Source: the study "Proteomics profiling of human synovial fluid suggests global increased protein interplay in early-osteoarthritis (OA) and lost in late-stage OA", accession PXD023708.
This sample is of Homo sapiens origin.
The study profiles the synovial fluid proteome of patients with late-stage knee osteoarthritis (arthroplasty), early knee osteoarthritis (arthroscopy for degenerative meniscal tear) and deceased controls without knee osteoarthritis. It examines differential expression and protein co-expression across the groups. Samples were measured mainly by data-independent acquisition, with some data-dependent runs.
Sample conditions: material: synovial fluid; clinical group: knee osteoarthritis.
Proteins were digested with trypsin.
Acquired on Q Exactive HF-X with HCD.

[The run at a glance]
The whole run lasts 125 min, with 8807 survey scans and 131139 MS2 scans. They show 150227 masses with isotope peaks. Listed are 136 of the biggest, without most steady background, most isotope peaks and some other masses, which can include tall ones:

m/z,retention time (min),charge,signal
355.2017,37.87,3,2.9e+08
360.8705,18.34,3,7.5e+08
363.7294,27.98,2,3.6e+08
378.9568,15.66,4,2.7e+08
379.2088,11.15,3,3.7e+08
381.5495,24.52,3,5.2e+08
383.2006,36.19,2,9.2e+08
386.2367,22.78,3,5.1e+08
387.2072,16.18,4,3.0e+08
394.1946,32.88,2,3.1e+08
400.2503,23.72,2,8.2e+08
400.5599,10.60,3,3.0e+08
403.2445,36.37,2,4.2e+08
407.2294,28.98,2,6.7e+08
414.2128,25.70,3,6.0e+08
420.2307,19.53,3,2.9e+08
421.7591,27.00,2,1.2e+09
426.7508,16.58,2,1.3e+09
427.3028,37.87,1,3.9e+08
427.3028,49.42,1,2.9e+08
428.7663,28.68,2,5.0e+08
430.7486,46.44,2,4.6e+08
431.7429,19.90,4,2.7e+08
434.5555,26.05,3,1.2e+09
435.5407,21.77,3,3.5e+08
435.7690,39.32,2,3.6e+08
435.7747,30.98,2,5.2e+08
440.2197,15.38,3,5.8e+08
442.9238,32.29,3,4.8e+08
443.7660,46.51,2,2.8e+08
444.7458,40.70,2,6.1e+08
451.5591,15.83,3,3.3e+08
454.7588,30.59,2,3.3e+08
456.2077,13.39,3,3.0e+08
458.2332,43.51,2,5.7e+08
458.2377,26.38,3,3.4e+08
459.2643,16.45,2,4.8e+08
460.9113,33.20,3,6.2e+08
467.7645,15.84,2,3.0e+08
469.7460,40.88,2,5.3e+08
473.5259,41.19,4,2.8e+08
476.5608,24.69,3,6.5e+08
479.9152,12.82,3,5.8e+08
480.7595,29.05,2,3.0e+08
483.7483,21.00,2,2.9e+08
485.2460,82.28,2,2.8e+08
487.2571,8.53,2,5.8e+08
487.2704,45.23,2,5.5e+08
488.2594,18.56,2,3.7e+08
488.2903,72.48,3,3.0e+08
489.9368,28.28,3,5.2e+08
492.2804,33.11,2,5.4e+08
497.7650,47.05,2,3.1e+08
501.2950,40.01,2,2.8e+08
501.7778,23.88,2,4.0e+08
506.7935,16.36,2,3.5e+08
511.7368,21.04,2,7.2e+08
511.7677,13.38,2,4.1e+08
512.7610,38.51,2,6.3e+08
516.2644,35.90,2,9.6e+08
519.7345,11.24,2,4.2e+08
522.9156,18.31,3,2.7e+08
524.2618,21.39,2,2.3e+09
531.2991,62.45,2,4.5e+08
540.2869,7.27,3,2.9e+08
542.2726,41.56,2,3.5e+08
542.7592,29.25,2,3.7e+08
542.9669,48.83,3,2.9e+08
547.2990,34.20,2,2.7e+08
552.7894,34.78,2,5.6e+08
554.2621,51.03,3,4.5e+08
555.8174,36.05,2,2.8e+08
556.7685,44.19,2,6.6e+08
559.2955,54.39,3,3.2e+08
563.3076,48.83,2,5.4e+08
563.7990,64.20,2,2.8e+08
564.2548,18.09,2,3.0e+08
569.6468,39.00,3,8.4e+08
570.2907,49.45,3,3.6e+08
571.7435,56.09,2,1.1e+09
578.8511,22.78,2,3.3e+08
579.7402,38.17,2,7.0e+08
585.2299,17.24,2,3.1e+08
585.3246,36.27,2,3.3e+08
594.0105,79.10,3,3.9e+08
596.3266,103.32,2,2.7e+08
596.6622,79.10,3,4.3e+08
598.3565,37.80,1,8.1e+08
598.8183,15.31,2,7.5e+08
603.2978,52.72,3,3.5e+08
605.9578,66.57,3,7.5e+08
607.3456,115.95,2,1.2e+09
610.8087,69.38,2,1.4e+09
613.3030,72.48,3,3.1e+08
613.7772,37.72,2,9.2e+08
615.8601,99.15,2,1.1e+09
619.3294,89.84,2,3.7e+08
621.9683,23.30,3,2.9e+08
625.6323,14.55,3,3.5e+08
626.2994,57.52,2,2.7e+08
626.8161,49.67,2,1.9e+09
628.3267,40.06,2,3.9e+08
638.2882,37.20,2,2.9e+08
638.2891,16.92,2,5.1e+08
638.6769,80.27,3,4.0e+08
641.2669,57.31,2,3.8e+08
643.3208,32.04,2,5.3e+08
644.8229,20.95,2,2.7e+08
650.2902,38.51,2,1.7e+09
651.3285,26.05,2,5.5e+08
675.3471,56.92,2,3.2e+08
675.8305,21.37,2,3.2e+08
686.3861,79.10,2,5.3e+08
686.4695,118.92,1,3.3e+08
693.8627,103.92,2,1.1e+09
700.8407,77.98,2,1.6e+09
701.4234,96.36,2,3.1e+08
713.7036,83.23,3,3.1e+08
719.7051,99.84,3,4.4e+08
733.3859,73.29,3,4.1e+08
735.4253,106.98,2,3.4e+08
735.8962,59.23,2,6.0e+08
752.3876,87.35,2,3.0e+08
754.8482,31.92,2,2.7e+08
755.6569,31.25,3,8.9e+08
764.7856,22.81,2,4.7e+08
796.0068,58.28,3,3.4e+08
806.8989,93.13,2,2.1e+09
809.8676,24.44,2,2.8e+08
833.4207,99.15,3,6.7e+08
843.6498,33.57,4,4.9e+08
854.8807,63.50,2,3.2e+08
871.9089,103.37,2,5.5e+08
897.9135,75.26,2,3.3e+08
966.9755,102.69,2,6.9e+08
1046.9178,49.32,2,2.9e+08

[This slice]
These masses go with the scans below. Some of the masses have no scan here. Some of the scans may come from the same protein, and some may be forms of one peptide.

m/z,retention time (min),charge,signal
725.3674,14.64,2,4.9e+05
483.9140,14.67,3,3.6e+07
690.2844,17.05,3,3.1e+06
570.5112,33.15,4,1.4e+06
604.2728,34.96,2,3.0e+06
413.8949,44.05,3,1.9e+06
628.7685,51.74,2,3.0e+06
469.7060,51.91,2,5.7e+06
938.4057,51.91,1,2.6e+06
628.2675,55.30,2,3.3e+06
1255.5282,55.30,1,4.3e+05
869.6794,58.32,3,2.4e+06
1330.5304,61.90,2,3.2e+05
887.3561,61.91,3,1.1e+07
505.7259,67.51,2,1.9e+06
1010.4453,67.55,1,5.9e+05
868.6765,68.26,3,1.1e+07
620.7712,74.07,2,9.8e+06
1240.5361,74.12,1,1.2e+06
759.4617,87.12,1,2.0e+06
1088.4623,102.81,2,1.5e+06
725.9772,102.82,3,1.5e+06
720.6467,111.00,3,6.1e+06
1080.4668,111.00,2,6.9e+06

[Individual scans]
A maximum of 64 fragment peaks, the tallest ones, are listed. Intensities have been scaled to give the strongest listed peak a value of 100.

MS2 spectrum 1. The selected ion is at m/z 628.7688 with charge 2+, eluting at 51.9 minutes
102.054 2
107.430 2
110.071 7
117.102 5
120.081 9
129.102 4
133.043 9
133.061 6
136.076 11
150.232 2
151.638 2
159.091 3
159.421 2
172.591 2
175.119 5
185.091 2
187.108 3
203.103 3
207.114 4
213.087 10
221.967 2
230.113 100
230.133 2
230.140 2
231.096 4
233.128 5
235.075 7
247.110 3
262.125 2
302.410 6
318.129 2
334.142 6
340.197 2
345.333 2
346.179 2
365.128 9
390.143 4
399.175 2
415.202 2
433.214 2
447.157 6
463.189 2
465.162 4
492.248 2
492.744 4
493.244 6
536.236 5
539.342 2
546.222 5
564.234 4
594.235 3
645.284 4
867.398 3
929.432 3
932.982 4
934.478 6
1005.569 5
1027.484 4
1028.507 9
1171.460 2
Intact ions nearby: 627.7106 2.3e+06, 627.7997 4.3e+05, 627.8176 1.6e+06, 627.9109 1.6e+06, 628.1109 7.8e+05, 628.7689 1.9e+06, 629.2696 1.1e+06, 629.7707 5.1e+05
Best candidate: TESM[Oxidation]VVFGC[Carbamidomethyl]PN
Estimated probability: 99%
Not ruled out: none in contention
Source protein: Complement C3 (C3, P01024)
Peak assignments: immonium E (102.054); immonium F (120.081); immonium C(cam) (133.043); y1 (133.061); a2 (203.103); b2-H2O (213.087); y2 (230.113); b2 (231.096); internal SM[Oxidation] (235.075); internal M[Oxidation]V (247.110); b3 (318.129); internal SM[Oxidation]V (334.142); internal M[Oxidation]VV (346.179); internal FGC[Carbamidomethyl] (365.128); y3 (390.143); internal SM[Oxidation]VV (433.214); y4 (447.157); internal ESM[Oxidation]V (463.189); b4 (465.162); internal M[Oxidation]VVF (493.244); a5 (536.236); b5-H2O (546.222); b5 (564.234); y5 (594.235); b6-H2O (645.284); b8 (867.398)

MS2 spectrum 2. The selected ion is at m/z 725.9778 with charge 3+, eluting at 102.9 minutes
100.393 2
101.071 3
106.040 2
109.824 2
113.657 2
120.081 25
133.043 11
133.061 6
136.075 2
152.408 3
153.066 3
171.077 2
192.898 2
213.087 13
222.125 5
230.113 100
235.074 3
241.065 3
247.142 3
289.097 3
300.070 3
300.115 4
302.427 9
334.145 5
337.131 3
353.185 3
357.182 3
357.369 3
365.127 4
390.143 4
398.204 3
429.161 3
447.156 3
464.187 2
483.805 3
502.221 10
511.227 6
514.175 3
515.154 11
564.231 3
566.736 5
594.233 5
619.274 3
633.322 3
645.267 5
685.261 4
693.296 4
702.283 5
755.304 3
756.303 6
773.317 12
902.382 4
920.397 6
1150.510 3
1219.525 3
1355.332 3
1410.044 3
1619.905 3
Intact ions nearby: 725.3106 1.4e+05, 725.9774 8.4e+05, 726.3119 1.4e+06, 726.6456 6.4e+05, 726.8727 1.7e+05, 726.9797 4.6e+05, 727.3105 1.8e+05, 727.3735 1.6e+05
Relative to scan 1, the neutral mass is about 919.39 Da heavier. The peaks in common include scan 1's y1, y2, y3 and y5.
Best candidate: QC[Carbamidomethyl]QDLGAFTESM[Oxidation]VVFGC[Carbamidomethyl]PN
Estimated probability: 99%
Not ruled out: none in contention
Source protein: Complement C3 (C3, P01024)
Peak assignments: a1 (101.071); immonium F (120.081); immonium C(cam) (133.043); y1 (133.061); y2-NH3 (213.087); y2 (230.113); internal SM[Oxidation] (235.074); internal VF (247.142); b2 (289.097); internal SM[Oxidation]V (334.145); internal FGC[Carbamidomethyl] (365.127); y3 (390.143); b4-H2O (514.175); b4-NH3 (515.154); y5 (594.233); b5 (645.267); b6-NH3 (685.261); y6 (693.296); b6 (702.283); b7-H2O (755.304); b7-NH3 (756.303); b7 (773.317); b8-H2O (902.382); b8 (920.397); b11-H2O (1219.525)

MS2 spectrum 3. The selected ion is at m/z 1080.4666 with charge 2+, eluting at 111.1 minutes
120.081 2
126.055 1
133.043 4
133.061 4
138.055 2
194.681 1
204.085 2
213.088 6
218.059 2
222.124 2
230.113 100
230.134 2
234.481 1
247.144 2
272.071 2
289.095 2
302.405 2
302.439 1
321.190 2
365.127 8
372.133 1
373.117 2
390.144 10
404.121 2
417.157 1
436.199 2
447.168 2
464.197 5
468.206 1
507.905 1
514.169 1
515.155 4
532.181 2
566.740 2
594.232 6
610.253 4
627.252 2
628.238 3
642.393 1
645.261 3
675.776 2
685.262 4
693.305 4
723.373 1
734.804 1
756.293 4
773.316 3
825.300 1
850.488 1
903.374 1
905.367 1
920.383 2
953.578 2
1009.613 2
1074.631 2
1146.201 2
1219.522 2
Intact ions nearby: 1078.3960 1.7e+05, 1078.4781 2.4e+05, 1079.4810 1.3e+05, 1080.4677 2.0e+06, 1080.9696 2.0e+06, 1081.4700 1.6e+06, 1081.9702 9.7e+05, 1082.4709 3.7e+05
Against scan 2, this peptide measures about 15.99 Da lighter. Recurring here: that scan's b5, b7, b8, y1, y2, y3, y5 and y6.
Best candidate: QC[Carbamidomethyl]QDLGAFTESMVVFGC[Carbamidomethyl]PN
Estimated probability: 99%
Not ruled out: none in contention
Source protein: Complement C3 (C3, P01024)
Peak assignments: immonium F (120.081); immonium C(cam) (133.043); y1 (133.061); y2-NH3 (213.088); internal GC[Carbamidomethyl] (218.059); y2 (230.113); internal VF (247.144); b2-NH3 (272.071); b2 (289.095); internal FGC[Carbamidomethyl] (365.127); y3-H2O (372.133); y3-NH3 (373.117); y3 (390.144); internal C[Carbamidomethyl]QD (404.121); b3 (417.157); y4 (447.168); internal VFGC[Carbamidomethyl] (464.197); b4-H2O (514.169); b4-NH3 (515.155); b4 (532.181); y5 (594.232); b5-H2O (627.252); b5-NH3 (628.238); b5 (645.261); b6-NH3 (685.262); y6 (693.305); b7-NH3 (756.293); b7 (773.316); b8-NH3 (903.374); b8 (920.383); b11-H2O (1219.522)

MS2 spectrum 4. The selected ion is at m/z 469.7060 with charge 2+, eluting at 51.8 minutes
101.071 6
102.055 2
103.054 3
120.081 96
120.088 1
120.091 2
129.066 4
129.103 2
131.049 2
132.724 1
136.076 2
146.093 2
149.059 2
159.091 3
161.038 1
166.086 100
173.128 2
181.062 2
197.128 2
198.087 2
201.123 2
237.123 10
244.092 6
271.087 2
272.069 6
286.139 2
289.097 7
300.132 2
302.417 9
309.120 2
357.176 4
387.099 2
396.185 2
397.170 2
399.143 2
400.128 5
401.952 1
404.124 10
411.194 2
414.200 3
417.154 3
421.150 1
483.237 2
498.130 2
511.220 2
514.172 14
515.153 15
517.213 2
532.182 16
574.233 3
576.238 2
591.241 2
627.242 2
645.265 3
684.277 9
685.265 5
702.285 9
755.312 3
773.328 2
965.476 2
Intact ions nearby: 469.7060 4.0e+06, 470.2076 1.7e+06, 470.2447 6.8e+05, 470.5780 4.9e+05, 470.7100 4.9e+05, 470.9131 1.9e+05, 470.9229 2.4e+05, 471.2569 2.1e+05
Relative to scan 3, this peptide measures about 1221.52 Da lighter. Recurring here: that scan's b2, b3, b4, b5 and b7.
Best candidate: QC[Carbamidomethyl]QDLGAF
Estimated probability: 99%
Not ruled out: none in contention
Source protein: Complement C3 (C3, P01024)
Peak assignments: a1 (101.071); immonium F (120.081); internal GA (129.066); y1 (166.086); y2 (237.123); internal QD (244.092); b2-H2O (271.087); b2-NH3 (272.069); internal DLG (286.139); b2 (289.097); internal QDL (357.176); b3-H2O (399.143); b3-NH3 (400.128); internal C[Carbamidomethyl]QD (404.124); internal QDLG (414.200); b3 (417.154); b4-H2O (514.172); b4-NH3 (515.153); b4 (532.182); b5 (645.265); b6-H2O (684.277); b6-NH3 (685.265); b6 (702.285); b7-H2O (755.312); b7 (773.328)

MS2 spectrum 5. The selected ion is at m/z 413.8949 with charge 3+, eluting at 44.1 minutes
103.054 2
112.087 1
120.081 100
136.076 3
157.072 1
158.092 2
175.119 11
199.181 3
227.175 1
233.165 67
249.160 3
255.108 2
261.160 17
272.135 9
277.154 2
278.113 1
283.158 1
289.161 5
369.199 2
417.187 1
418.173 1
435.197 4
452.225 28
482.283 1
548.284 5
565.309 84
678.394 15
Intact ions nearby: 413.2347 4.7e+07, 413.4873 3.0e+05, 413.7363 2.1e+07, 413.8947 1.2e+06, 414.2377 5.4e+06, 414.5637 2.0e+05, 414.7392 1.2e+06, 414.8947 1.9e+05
Best candidate: YLIGEVIYGGR
Estimated probability: 85%
Not ruled out: none in contention
Peak assignments: immonium R-NH3 (112.087); immonium Y (136.076); y1-NH3 (158.092); y1 (175.119); internal LI-CO (199.181); internal LI (227.175); a2 (249.160); y3-NH3 (272.135); b2 (277.154); internal YGG (278.113); y5^2 (283.158); y3 (289.161); y4-NH3 (435.197); y4 (452.225); y5-NH3 (548.284); y5 (565.309)

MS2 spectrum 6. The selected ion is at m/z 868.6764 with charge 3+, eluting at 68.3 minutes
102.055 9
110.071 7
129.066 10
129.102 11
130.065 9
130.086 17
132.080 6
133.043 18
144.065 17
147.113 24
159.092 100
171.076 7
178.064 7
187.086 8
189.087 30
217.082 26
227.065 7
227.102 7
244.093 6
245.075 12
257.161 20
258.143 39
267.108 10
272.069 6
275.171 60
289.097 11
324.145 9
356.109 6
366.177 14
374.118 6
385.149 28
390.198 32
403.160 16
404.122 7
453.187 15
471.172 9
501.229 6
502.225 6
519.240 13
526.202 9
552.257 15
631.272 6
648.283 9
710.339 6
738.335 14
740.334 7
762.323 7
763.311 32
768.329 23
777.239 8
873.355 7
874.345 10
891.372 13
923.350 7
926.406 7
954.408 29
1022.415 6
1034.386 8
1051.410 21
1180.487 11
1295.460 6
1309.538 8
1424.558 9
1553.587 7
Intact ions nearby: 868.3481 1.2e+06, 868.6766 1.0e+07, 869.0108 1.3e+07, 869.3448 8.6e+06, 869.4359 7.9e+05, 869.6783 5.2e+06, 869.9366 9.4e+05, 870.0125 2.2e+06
Best candidate: DTWVEHWPEEDEC[Carbamidomethyl]QDEEN[Deamidated]QK
Estimated probability: 99%
Not ruled out: none in contention
Source protein: Complement C3 (C3, P01024)
Peak assignments: immonium E (102.055); immonium H (110.071); y1-H2O (129.102); y1-NH3 (130.086); immonium C(cam) (133.043); y1 (147.113); immonium W (159.092); y3-NH3^2 (187.086); a2 (189.087); b2 (217.082); internal ED-H2O (227.065); internal PE (227.102); internal QD (244.093); internal ED (245.075); y2-H2O (257.161); y2-NH3 (258.143); internal EH (267.108); y2 (275.171); internal C[Carbamidomethyl]Q (289.097); internal HW (324.145); internal EED-H2O (356.109); internal VEH (366.177); internal EED (374.118); b3-H2O (385.149); y3 (390.198); b3 (403.160); internal C[Carbamidomethyl]QD (404.122); internal EHW (453.187); internal PEED (471.172); y4-H2O (501.229); b4 (502.225); y4 (519.240); y8^2 (526.202); internal WVEH (552.257); b5 (631.272); y5 (648.283); a6 (740.334); y6 (763.311); b6 (768.329); y7-H2O (873.355); y7-NH3 (874.345); y7 (891.372); b7 (954.408); y8-NH3 (1034.386); y8 (1051.410); b9 (1180.487); y10 (1295.460); b10 (1309.538); b11 (1424.558)

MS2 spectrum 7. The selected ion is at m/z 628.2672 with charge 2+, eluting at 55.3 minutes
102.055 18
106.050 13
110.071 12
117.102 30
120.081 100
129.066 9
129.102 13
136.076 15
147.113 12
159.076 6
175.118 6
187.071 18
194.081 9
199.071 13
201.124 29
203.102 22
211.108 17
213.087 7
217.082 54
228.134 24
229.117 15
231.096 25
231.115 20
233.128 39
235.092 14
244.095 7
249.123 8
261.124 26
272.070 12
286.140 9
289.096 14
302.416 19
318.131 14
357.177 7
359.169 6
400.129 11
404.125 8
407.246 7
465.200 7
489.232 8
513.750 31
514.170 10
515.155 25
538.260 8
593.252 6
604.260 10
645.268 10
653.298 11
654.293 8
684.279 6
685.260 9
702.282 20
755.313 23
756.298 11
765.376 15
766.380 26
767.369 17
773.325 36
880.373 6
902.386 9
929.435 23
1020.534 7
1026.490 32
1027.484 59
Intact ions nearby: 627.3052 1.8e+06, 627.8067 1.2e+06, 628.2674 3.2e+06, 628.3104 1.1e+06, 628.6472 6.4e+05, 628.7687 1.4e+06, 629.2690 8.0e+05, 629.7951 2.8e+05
Relative to scan 4, the neutral mass is about 317.12 Da heavier. Recurring here: that scan's b2, b5, b6 and b7.
Best candidate: QC[Carbamidomethyl]QDLGAFTES
Estimated probability: 99%
Not ruled out: none in contention
Source protein: Complement C3 (C3, P01024)
Peak assignments: immonium E (102.055); y1 (106.050); immonium F (120.081); y2-H2O (217.082); y2 (235.092); b2-NH3 (272.070); internal DLG (286.140); b2 (289.096); y3-H2O (318.131); internal QDL (357.177); b3-NH3 (400.129); internal C[Carbamidomethyl]QD (404.125); y4-H2O (465.200); b4-H2O (514.170); b4-NH3 (515.155); y6-H2O (593.252); b5 (645.268); b6-H2O (684.279); b6-NH3 (685.260); b6 (702.282); b7-H2O (755.313); b7-NH3 (756.298); b7 (773.325); b8-H2O (902.386)

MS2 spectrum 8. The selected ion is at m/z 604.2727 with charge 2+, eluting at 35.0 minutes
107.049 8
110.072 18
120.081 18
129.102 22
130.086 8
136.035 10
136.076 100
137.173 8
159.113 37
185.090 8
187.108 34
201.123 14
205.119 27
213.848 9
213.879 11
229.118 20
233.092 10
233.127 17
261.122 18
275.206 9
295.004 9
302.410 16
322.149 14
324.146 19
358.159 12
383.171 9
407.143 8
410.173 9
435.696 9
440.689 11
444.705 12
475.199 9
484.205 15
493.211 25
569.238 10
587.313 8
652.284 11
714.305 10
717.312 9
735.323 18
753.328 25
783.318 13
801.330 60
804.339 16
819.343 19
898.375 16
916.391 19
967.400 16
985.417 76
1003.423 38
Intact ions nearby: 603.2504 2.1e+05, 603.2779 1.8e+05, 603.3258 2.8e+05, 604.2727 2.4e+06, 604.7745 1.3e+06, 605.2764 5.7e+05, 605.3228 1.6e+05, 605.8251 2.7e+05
Best candidate: SPHWGSTYSVS
Estimated probability: 99%
Not ruled out: none in contention
Source protein: Prostaglandin-H2 D-isomerase (PTGDS, P41222)
Peak assignments: immonium H (110.072); immonium Y (136.076); b2 (185.090); y2-H2O (187.108); y2 (205.119); b3 (322.149); internal HW (324.146); b9-H2O^2 (493.211); b6 (652.284); b7-H2O (735.323); b7 (753.328); b8-H2O (898.375); b8 (916.391); b9-H2O (985.417); b9 (1003.423)

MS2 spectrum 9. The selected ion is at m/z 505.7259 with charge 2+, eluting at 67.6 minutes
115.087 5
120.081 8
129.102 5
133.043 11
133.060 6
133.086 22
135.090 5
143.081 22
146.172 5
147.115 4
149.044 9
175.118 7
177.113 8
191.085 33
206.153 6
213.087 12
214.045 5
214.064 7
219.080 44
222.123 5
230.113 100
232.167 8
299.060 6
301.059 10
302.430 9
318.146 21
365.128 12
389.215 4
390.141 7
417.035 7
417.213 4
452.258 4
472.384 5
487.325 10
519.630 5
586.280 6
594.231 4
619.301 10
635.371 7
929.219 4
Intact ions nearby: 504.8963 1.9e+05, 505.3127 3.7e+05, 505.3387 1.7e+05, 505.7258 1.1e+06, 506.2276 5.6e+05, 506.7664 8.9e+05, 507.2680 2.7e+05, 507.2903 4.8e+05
Relative to scan 3, the neutral mass is about 1149.48 Da lighter. The peaks in common include that scan's y1, y2, y3 and y5.
Best candidate: SMVVFGC[Carbamidomethyl]PN
Estimated probability: 99%
Not ruled out: none in contention
Source protein: Complement C3 (C3, P01024)
Peak assignments: immonium F (120.081); immonium C(cam) (133.043); y1 (133.060); a2 (191.085); y2-NH3 (213.087); b2 (219.080); y2 (230.113); b3 (318.146); internal FGC[Carbamidomethyl] (365.128); y3 (390.141); b4 (417.213); y5 (594.231)

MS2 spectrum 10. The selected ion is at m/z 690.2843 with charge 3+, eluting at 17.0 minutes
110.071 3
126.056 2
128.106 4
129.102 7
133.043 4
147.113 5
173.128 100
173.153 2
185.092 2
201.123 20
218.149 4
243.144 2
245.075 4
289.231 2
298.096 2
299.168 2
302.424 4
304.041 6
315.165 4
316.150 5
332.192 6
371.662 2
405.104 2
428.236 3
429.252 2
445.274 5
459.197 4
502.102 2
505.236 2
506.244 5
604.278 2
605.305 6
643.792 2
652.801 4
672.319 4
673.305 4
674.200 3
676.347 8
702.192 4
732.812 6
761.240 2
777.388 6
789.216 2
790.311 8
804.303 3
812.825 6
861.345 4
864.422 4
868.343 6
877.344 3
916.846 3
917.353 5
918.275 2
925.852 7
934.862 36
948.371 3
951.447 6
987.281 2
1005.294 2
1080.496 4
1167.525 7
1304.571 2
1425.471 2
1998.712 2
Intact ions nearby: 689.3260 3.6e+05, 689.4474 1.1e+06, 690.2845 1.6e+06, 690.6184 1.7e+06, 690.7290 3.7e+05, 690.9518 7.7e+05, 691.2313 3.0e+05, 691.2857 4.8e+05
Best candidate: SLDEC[Carbamidomethyl]C[Carbamidomethyl]HSESSTAC[Carbamidomethyl]LNAK
Estimated probability: 99%
Not ruled out: none in contention
Source protein: Vitamin D-binding protein (GC, Q3MHN5, Bos taurus), a common contaminant
Peak assignments: immonium H (110.071); y1-H2O (129.102); immonium C(cam) (133.043); y1 (147.113); a2 (173.128); b2 (201.123); y2 (218.149); internal DE (245.075); internal C[Carbamidomethyl]H (298.096); internal LNA (299.168); y3-NH3 (315.165); b3 (316.150); y3 (332.192); internal DEC[Carbamidomethyl] (405.104); y4 (445.274); internal AC[Carbamidomethyl]LN (459.197); y5 (605.305); y12-H2O^2 (643.792); y12^2 (652.801); y6 (676.347); y13^2 (732.812); y7 (777.388); y14-NH3^2 (804.303); y14^2 (812.825); y8 (864.422); y15-H2O^2 (868.343); y15^2 (877.344); b16-H2O^2 (917.353); y16-H2O^2 (925.852); y16^2 (934.862); y9 (951.447); y10 (1080.496); y11 (1167.525); y12 (1304.571)

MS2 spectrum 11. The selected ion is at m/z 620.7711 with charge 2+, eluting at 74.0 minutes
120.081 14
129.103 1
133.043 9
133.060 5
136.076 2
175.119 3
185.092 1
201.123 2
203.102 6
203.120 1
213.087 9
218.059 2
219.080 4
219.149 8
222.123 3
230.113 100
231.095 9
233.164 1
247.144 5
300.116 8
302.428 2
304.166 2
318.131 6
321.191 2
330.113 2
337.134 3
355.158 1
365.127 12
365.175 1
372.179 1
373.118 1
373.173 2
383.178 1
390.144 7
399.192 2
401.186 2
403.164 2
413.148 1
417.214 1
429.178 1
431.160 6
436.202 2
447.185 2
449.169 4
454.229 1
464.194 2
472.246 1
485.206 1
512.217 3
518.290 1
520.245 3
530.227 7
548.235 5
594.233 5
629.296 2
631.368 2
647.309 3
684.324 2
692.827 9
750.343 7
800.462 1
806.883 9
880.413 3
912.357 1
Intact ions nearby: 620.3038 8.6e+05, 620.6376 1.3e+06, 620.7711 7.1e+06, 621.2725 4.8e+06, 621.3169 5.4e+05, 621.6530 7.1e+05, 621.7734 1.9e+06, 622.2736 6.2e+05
Compared with scan 1, this peptide measures about 16.00 Da lighter. Shared peaks include that scan's b2, b3, y1, y2, y3 and y5. Shifted by that mass: that scan's b4 to 449.169, b5 to 548.235.
Best candidate: TESMVVFGC[Carbamidomethyl]PN
Estimated probability: 99%
Not ruled out: none in contention
Source protein: Complement C3 (C3, P01024)
Peak assignments: immonium F (120.081); immonium C(cam) (133.043); y1 (133.060); a2 (203.102); b2-H2O (213.087); internal GC[Carbamidomethyl] (218.059); internal SM (219.080); internal VF-CO (219.149); y2 (230.113); b2 (231.095); internal VF (247.144); b3-H2O (300.116); internal VFG (304.166); b3 (318.131); internal FGC[Carbamidomethyl] (365.127); y3-NH3 (373.118); y3 (390.144); internal SMVV (417.214); b4-H2O (431.160); b4 (449.169); internal VFGC[Carbamidomethyl] (464.194); a5 (520.245); b5-H2O (530.227); b5 (548.235); y5 (594.233); b6-H2O (629.296); b6 (647.309)

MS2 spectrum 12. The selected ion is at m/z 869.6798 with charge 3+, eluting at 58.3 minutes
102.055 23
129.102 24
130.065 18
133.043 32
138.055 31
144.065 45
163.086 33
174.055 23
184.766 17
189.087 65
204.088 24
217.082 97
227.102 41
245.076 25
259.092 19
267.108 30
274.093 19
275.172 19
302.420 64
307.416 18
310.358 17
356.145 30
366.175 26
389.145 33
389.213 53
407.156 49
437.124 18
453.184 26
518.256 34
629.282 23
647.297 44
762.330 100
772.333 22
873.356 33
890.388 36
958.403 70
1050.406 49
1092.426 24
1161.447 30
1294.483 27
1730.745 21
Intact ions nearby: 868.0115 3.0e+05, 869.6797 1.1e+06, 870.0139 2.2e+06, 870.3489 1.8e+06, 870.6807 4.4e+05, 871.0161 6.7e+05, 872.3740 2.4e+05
Best candidate: DTW[Trp->Kynurenin]VEHWPEEDEC[Carbamidomethyl]QDEENQK
Estimated probability: 90%
Not ruled out: none in contention
Source protein: Complement C3 (C3, P01024)
Peak assignments: immonium E (102.055); y1-H2O (129.102); immonium C(cam) (133.043); a2 (189.087); b2 (217.082); internal PE (227.102); internal ED (245.076); internal EE (259.092); internal EH (267.108); y2 (275.172); internal PEE (356.145); internal VEH (366.175); b3-H2O (389.145); y3 (389.213); b3 (407.156); y4 (518.256); y5-H2O (629.282); y5 (647.297); y6 (762.330); b6 (772.333); y7-NH3 (873.356); y7 (890.388); b7 (958.403); y8 (1050.406); y17-NH3^2 (1092.426); y9-H2O (1161.447); y10 (1294.483)

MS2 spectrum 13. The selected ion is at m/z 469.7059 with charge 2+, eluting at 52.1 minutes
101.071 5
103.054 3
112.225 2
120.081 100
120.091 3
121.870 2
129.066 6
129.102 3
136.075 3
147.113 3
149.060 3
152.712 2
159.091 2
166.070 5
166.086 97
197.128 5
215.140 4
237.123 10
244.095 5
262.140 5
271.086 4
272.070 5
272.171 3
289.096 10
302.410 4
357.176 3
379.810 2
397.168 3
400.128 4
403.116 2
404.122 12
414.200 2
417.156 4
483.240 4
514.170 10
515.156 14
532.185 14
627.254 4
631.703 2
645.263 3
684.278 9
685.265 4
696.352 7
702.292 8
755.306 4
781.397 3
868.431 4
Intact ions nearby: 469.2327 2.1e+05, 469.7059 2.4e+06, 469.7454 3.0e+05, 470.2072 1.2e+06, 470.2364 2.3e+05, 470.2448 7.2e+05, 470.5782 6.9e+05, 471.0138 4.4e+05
Same precursor as scan 4 and at about the same time. The peaks in common include that scan's b2, b3, b4, b5, b6, y1 and y2.
Best candidate: QC[Carbamidomethyl]QDLGAF
Estimated probability: 99%
Not ruled out: none in contention
Source protein: Complement C3 (C3, P01024)
Peak assignments: a1 (101.071); immonium F (120.081); internal GA (129.066); y1 (166.086); y2 (237.123); internal QD (244.095); b2-H2O (271.086); b2-NH3 (272.070); b2 (289.096); internal QDL (357.176); b3-NH3 (400.128); internal C[Carbamidomethyl]QD (404.122); internal QDLG (414.200); b3 (417.156); b4-H2O (514.170); b4-NH3 (515.156); b4 (532.185); b5-H2O (627.254); b5 (645.263); b6-H2O (684.278); b6-NH3 (685.265); b6 (702.292); b7-H2O (755.306)

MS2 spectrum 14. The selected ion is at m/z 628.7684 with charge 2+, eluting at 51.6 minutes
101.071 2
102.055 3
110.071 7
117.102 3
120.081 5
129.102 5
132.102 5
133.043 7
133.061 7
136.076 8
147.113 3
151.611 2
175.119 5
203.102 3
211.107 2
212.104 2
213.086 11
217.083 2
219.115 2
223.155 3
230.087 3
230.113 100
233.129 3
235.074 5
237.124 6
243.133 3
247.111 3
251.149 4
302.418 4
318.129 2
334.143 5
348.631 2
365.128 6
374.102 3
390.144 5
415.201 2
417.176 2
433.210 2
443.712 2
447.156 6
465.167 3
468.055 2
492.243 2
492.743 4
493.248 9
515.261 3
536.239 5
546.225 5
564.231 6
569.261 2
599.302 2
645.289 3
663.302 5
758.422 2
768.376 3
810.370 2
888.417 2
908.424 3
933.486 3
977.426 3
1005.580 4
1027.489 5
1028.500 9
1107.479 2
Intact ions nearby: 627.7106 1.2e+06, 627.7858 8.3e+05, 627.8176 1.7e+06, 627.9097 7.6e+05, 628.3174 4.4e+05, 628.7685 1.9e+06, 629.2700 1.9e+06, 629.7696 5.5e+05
Same precursor as scan 1 and at about the same time. The peaks in common include scan 1's b3, b4, b5, y1, y2 and y3.
Best candidate: TESM[Oxidation]VVFGC[Carbamidomethyl]PN
Estimated probability: 99%
Not ruled out: none in contention
Source protein: Complement C3 (C3, P01024)
Peak assignments: immonium E (102.055); immonium F (120.081); immonium C(cam) (133.043); y1 (133.061); a2 (203.102); y2-H2O (212.104); b2-H2O (213.086); internal ES (217.083); internal M[Oxidation]V-CO (219.115); y2 (230.113); internal SM[Oxidation] (235.074); internal M[Oxidation]V (247.111); b3 (318.129); internal SM[Oxidation]V (334.143); internal FGC[Carbamidomethyl] (365.128); y3 (390.144); internal SM[Oxidation]VV (433.210); b4-H2O (447.156); b4 (465.167); internal M[Oxidation]VVF (493.248); a5 (536.239); b5-H2O (546.225); b5 (564.231); b6-CH4SO (599.302); b6-H2O (645.289); b6 (663.302); b7 (810.370)

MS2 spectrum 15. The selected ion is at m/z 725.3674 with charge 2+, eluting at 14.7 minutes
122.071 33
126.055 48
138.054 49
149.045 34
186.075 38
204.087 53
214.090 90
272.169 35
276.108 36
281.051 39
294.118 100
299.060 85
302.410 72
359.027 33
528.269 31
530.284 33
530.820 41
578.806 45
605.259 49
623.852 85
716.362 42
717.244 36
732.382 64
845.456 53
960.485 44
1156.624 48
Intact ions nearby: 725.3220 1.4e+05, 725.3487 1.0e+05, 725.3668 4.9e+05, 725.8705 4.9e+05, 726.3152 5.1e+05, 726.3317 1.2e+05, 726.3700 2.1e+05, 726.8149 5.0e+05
Best candidate: LESM[Oxidation]QLELDSLR
Estimated probability: 90%
Not ruled out: none in contention
Source protein: Coiled-coil domain-containing protein 183 (CCDC183, Q5T5S1)
Peak assignments: b5 (605.259); parent-H2O^2 (716.362); y6 (732.382); y7 (845.456); b8 (960.485)

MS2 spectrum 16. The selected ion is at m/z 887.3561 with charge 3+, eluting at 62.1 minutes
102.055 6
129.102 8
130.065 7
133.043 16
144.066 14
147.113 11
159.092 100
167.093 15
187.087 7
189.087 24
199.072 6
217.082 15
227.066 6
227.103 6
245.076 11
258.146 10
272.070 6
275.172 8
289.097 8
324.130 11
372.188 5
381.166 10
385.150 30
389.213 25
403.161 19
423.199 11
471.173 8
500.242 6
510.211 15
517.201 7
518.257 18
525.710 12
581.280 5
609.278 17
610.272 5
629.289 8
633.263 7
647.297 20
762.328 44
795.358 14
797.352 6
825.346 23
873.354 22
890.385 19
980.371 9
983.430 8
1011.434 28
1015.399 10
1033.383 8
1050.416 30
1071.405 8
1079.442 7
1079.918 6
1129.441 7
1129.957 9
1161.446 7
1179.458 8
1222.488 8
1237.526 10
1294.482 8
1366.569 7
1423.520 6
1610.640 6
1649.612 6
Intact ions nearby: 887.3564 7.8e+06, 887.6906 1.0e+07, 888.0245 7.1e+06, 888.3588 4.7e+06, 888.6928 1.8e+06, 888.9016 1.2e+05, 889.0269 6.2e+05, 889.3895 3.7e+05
Compared with scan 12, this peptide measures about 53.03 Da heavier. Shared peaks include that scan's y2, y3, y4, y5, y6, y7, y8 and y10. Moved by the same mass: that scan's b6 to 825.346, b7 to 1011.434.
Best candidate: DTWVEH[Carbamidomethyl]WPEEDEC[Carbamidomethyl]QDEENQK
Estimated probability: 85%
Not ruled out: none in contention
Source protein: Complement C3 (C3, P01024)
Peak assignments: immonium E (102.055); y1-H2O (129.102); immonium C(cam) (133.043); y1 (147.113); immonium W (159.092); a2 (189.087); b2-H2O (199.072); b2 (217.082); internal ED-H2O (227.066); internal PE (227.103); internal ED (245.076); y2-NH3 (258.146); y2 (275.172); internal C[Carbamidomethyl]Q (289.097); internal EH[Carbamidomethyl] (324.130); y3-NH3 (372.188); internal H[Carbamidomethyl]W (381.166); b3-H2O (385.150); y3 (389.213); b3 (403.161); internal VEH[Carbamidomethyl] (423.199); internal PEED (471.173); y4-H2O (500.242); internal EH[Carbamidomethyl]W (510.211); y8-NH3^2 (517.201); y4 (518.257); y8^2 (525.710); internal WVEH[Carbamidomethyl] (609.278); y5-H2O (629.289); y5 (647.297); y6 (762.328); a6 (797.352); b6 (825.346); y7-NH3 (873.354); y7 (890.385); a7 (983.430); b7 (1011.434); y15^2 (1015.399); y8-NH3 (1033.383); y8 (1050.416); y16-NH3^2 (1071.405); y16^2 (1079.918); y17^2 (1129.441); y9-H2O (1161.446); y9 (1179.458); y18^2 (1222.488); b9 (1237.526); y10 (1294.482); b10 (1366.569); y11 (1423.520); b12 (1610.640); y13 (1649.612)

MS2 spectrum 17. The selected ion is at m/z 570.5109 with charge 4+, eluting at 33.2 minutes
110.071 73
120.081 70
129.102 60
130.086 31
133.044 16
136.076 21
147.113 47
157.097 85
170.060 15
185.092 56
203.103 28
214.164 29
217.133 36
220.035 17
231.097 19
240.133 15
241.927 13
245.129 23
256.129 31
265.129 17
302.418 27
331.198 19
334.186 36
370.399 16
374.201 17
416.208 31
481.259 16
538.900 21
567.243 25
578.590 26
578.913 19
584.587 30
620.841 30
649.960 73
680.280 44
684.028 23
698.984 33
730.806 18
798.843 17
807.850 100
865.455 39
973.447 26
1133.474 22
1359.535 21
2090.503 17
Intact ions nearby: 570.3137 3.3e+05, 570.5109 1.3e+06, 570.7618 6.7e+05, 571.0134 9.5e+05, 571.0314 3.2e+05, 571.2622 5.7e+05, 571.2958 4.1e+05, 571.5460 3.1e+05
Best candidate: SPFPVHPGTPEC[Carbamidomethyl]C[Carbamidomethyl]THEGLEK
Estimated probability: 90%
Not ruled out: none in contention
Source protein: Vitamin D-binding protein (GC, Q3MHN5, Bos taurus), a common contaminant
Peak assignments: immonium H (110.071); immonium F (120.081); y1-H2O (129.102); y1-NH3 (130.086); immonium C(cam) (133.044); y1 (147.113); a2 (157.097); b2 (185.092); internal PF-CO (217.133); internal PF (245.129); internal PGT (256.129); internal PVH (334.186); internal FPVH (481.259); y14^3 (538.900); y9^2 (567.243); y15^3 (584.587); y17^3 (649.960); y11^2 (680.280); y18^3 (698.984); y12^2 (730.806); y14-H2O^2 (798.843); y14^2 (807.850); y8 (973.447); y9 (1133.474)

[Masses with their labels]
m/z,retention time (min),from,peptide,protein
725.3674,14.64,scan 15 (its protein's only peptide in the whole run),LESM[Oxidation]QLELDSLR,CCDC183 (rests on one peptide)
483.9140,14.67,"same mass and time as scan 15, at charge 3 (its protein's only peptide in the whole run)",LESM[Oxidation]QLELDSLR,CCDC183 (rests on one peptide)
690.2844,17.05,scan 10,SLDEC[Carbamidomethyl]C[Carbamidomethyl]HSESSTAC[Carbamidomethyl]LNAK,"GC of Bos taurus, a contaminant"
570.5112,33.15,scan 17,SPFPVHPGTPEC[Carbamidomethyl]C[Carbamidomethyl]THEGLEK,"GC of Bos taurus, a contaminant"
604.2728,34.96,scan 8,SPHWGSTYSVS,PTGDS
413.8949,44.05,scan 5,YLIGEVIYGGR,-
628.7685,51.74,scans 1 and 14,TESM[Oxidation]VVFGC[Carbamidomethyl]PN,C3
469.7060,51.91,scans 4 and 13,QC[Carbamidomethyl]QDLGAF,C3
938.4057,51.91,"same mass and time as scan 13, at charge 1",QC[Carbamidomethyl]QDLGAF,C3
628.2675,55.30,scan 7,QC[Carbamidomethyl]QDLGAFTES,C3
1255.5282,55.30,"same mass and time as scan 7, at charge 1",QC[Carbamidomethyl]QDLGAFTES,C3
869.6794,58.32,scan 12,DTW[Trp->Kynurenin]VEHWPEEDEC[Carbamidomethyl]QDEENQK,C3
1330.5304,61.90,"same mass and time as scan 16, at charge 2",DTWVEH[Carbamidomethyl]WPEEDEC[Carbamidomethyl]QDEENQK,C3
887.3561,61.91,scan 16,DTWVEH[Carbamidomethyl]WPEEDEC[Carbamidomethyl]QDEENQK,C3
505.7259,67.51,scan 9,SMVVFGC[Carbamidomethyl]PN,C3
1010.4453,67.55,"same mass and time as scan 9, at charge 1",SMVVFGC[Carbamidomethyl]PN,C3
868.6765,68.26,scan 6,DTWVEHWPEEDEC[Carbamidomethyl]QDEEN[Deamidated]QK,C3
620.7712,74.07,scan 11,TESMVVFGC[Carbamidomethyl]PN,C3
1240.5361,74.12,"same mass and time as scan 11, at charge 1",TESMVVFGC[Carbamidomethyl]PN,C3
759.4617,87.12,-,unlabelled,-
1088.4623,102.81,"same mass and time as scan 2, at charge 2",QC[Carbamidomethyl]QDLGAFTESM[Oxidation]VVFGC[Carbamidomethyl]PN,C3
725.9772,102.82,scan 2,QC[Carbamidomethyl]QDLGAFTESM[Oxidation]VVFGC[Carbamidomethyl]PN,C3
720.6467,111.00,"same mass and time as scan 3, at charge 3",QC[Carbamidomethyl]QDLGAFTESMVVFGC[Carbamidomethyl]PN,C3
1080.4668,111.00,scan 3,QC[Carbamidomethyl]QDLGAFTESMVVFGC[Carbamidomethyl]PN,C3

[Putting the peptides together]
- Scans 1, 2, 3, 4, 6, 7, 9, 11, 12, 13, 14 and 16: 6 peptides of Complement C3 (C3, P01024). These scans cover residues 1625-1663 of its 1663 residues.
- Scans 10 and 17: 2 peptides of Vitamin D-binding protein (GC, Q3MHN5, Bos taurus), a common contaminant. These scans cover residues 100-119 and 370-387 of its 474 residues.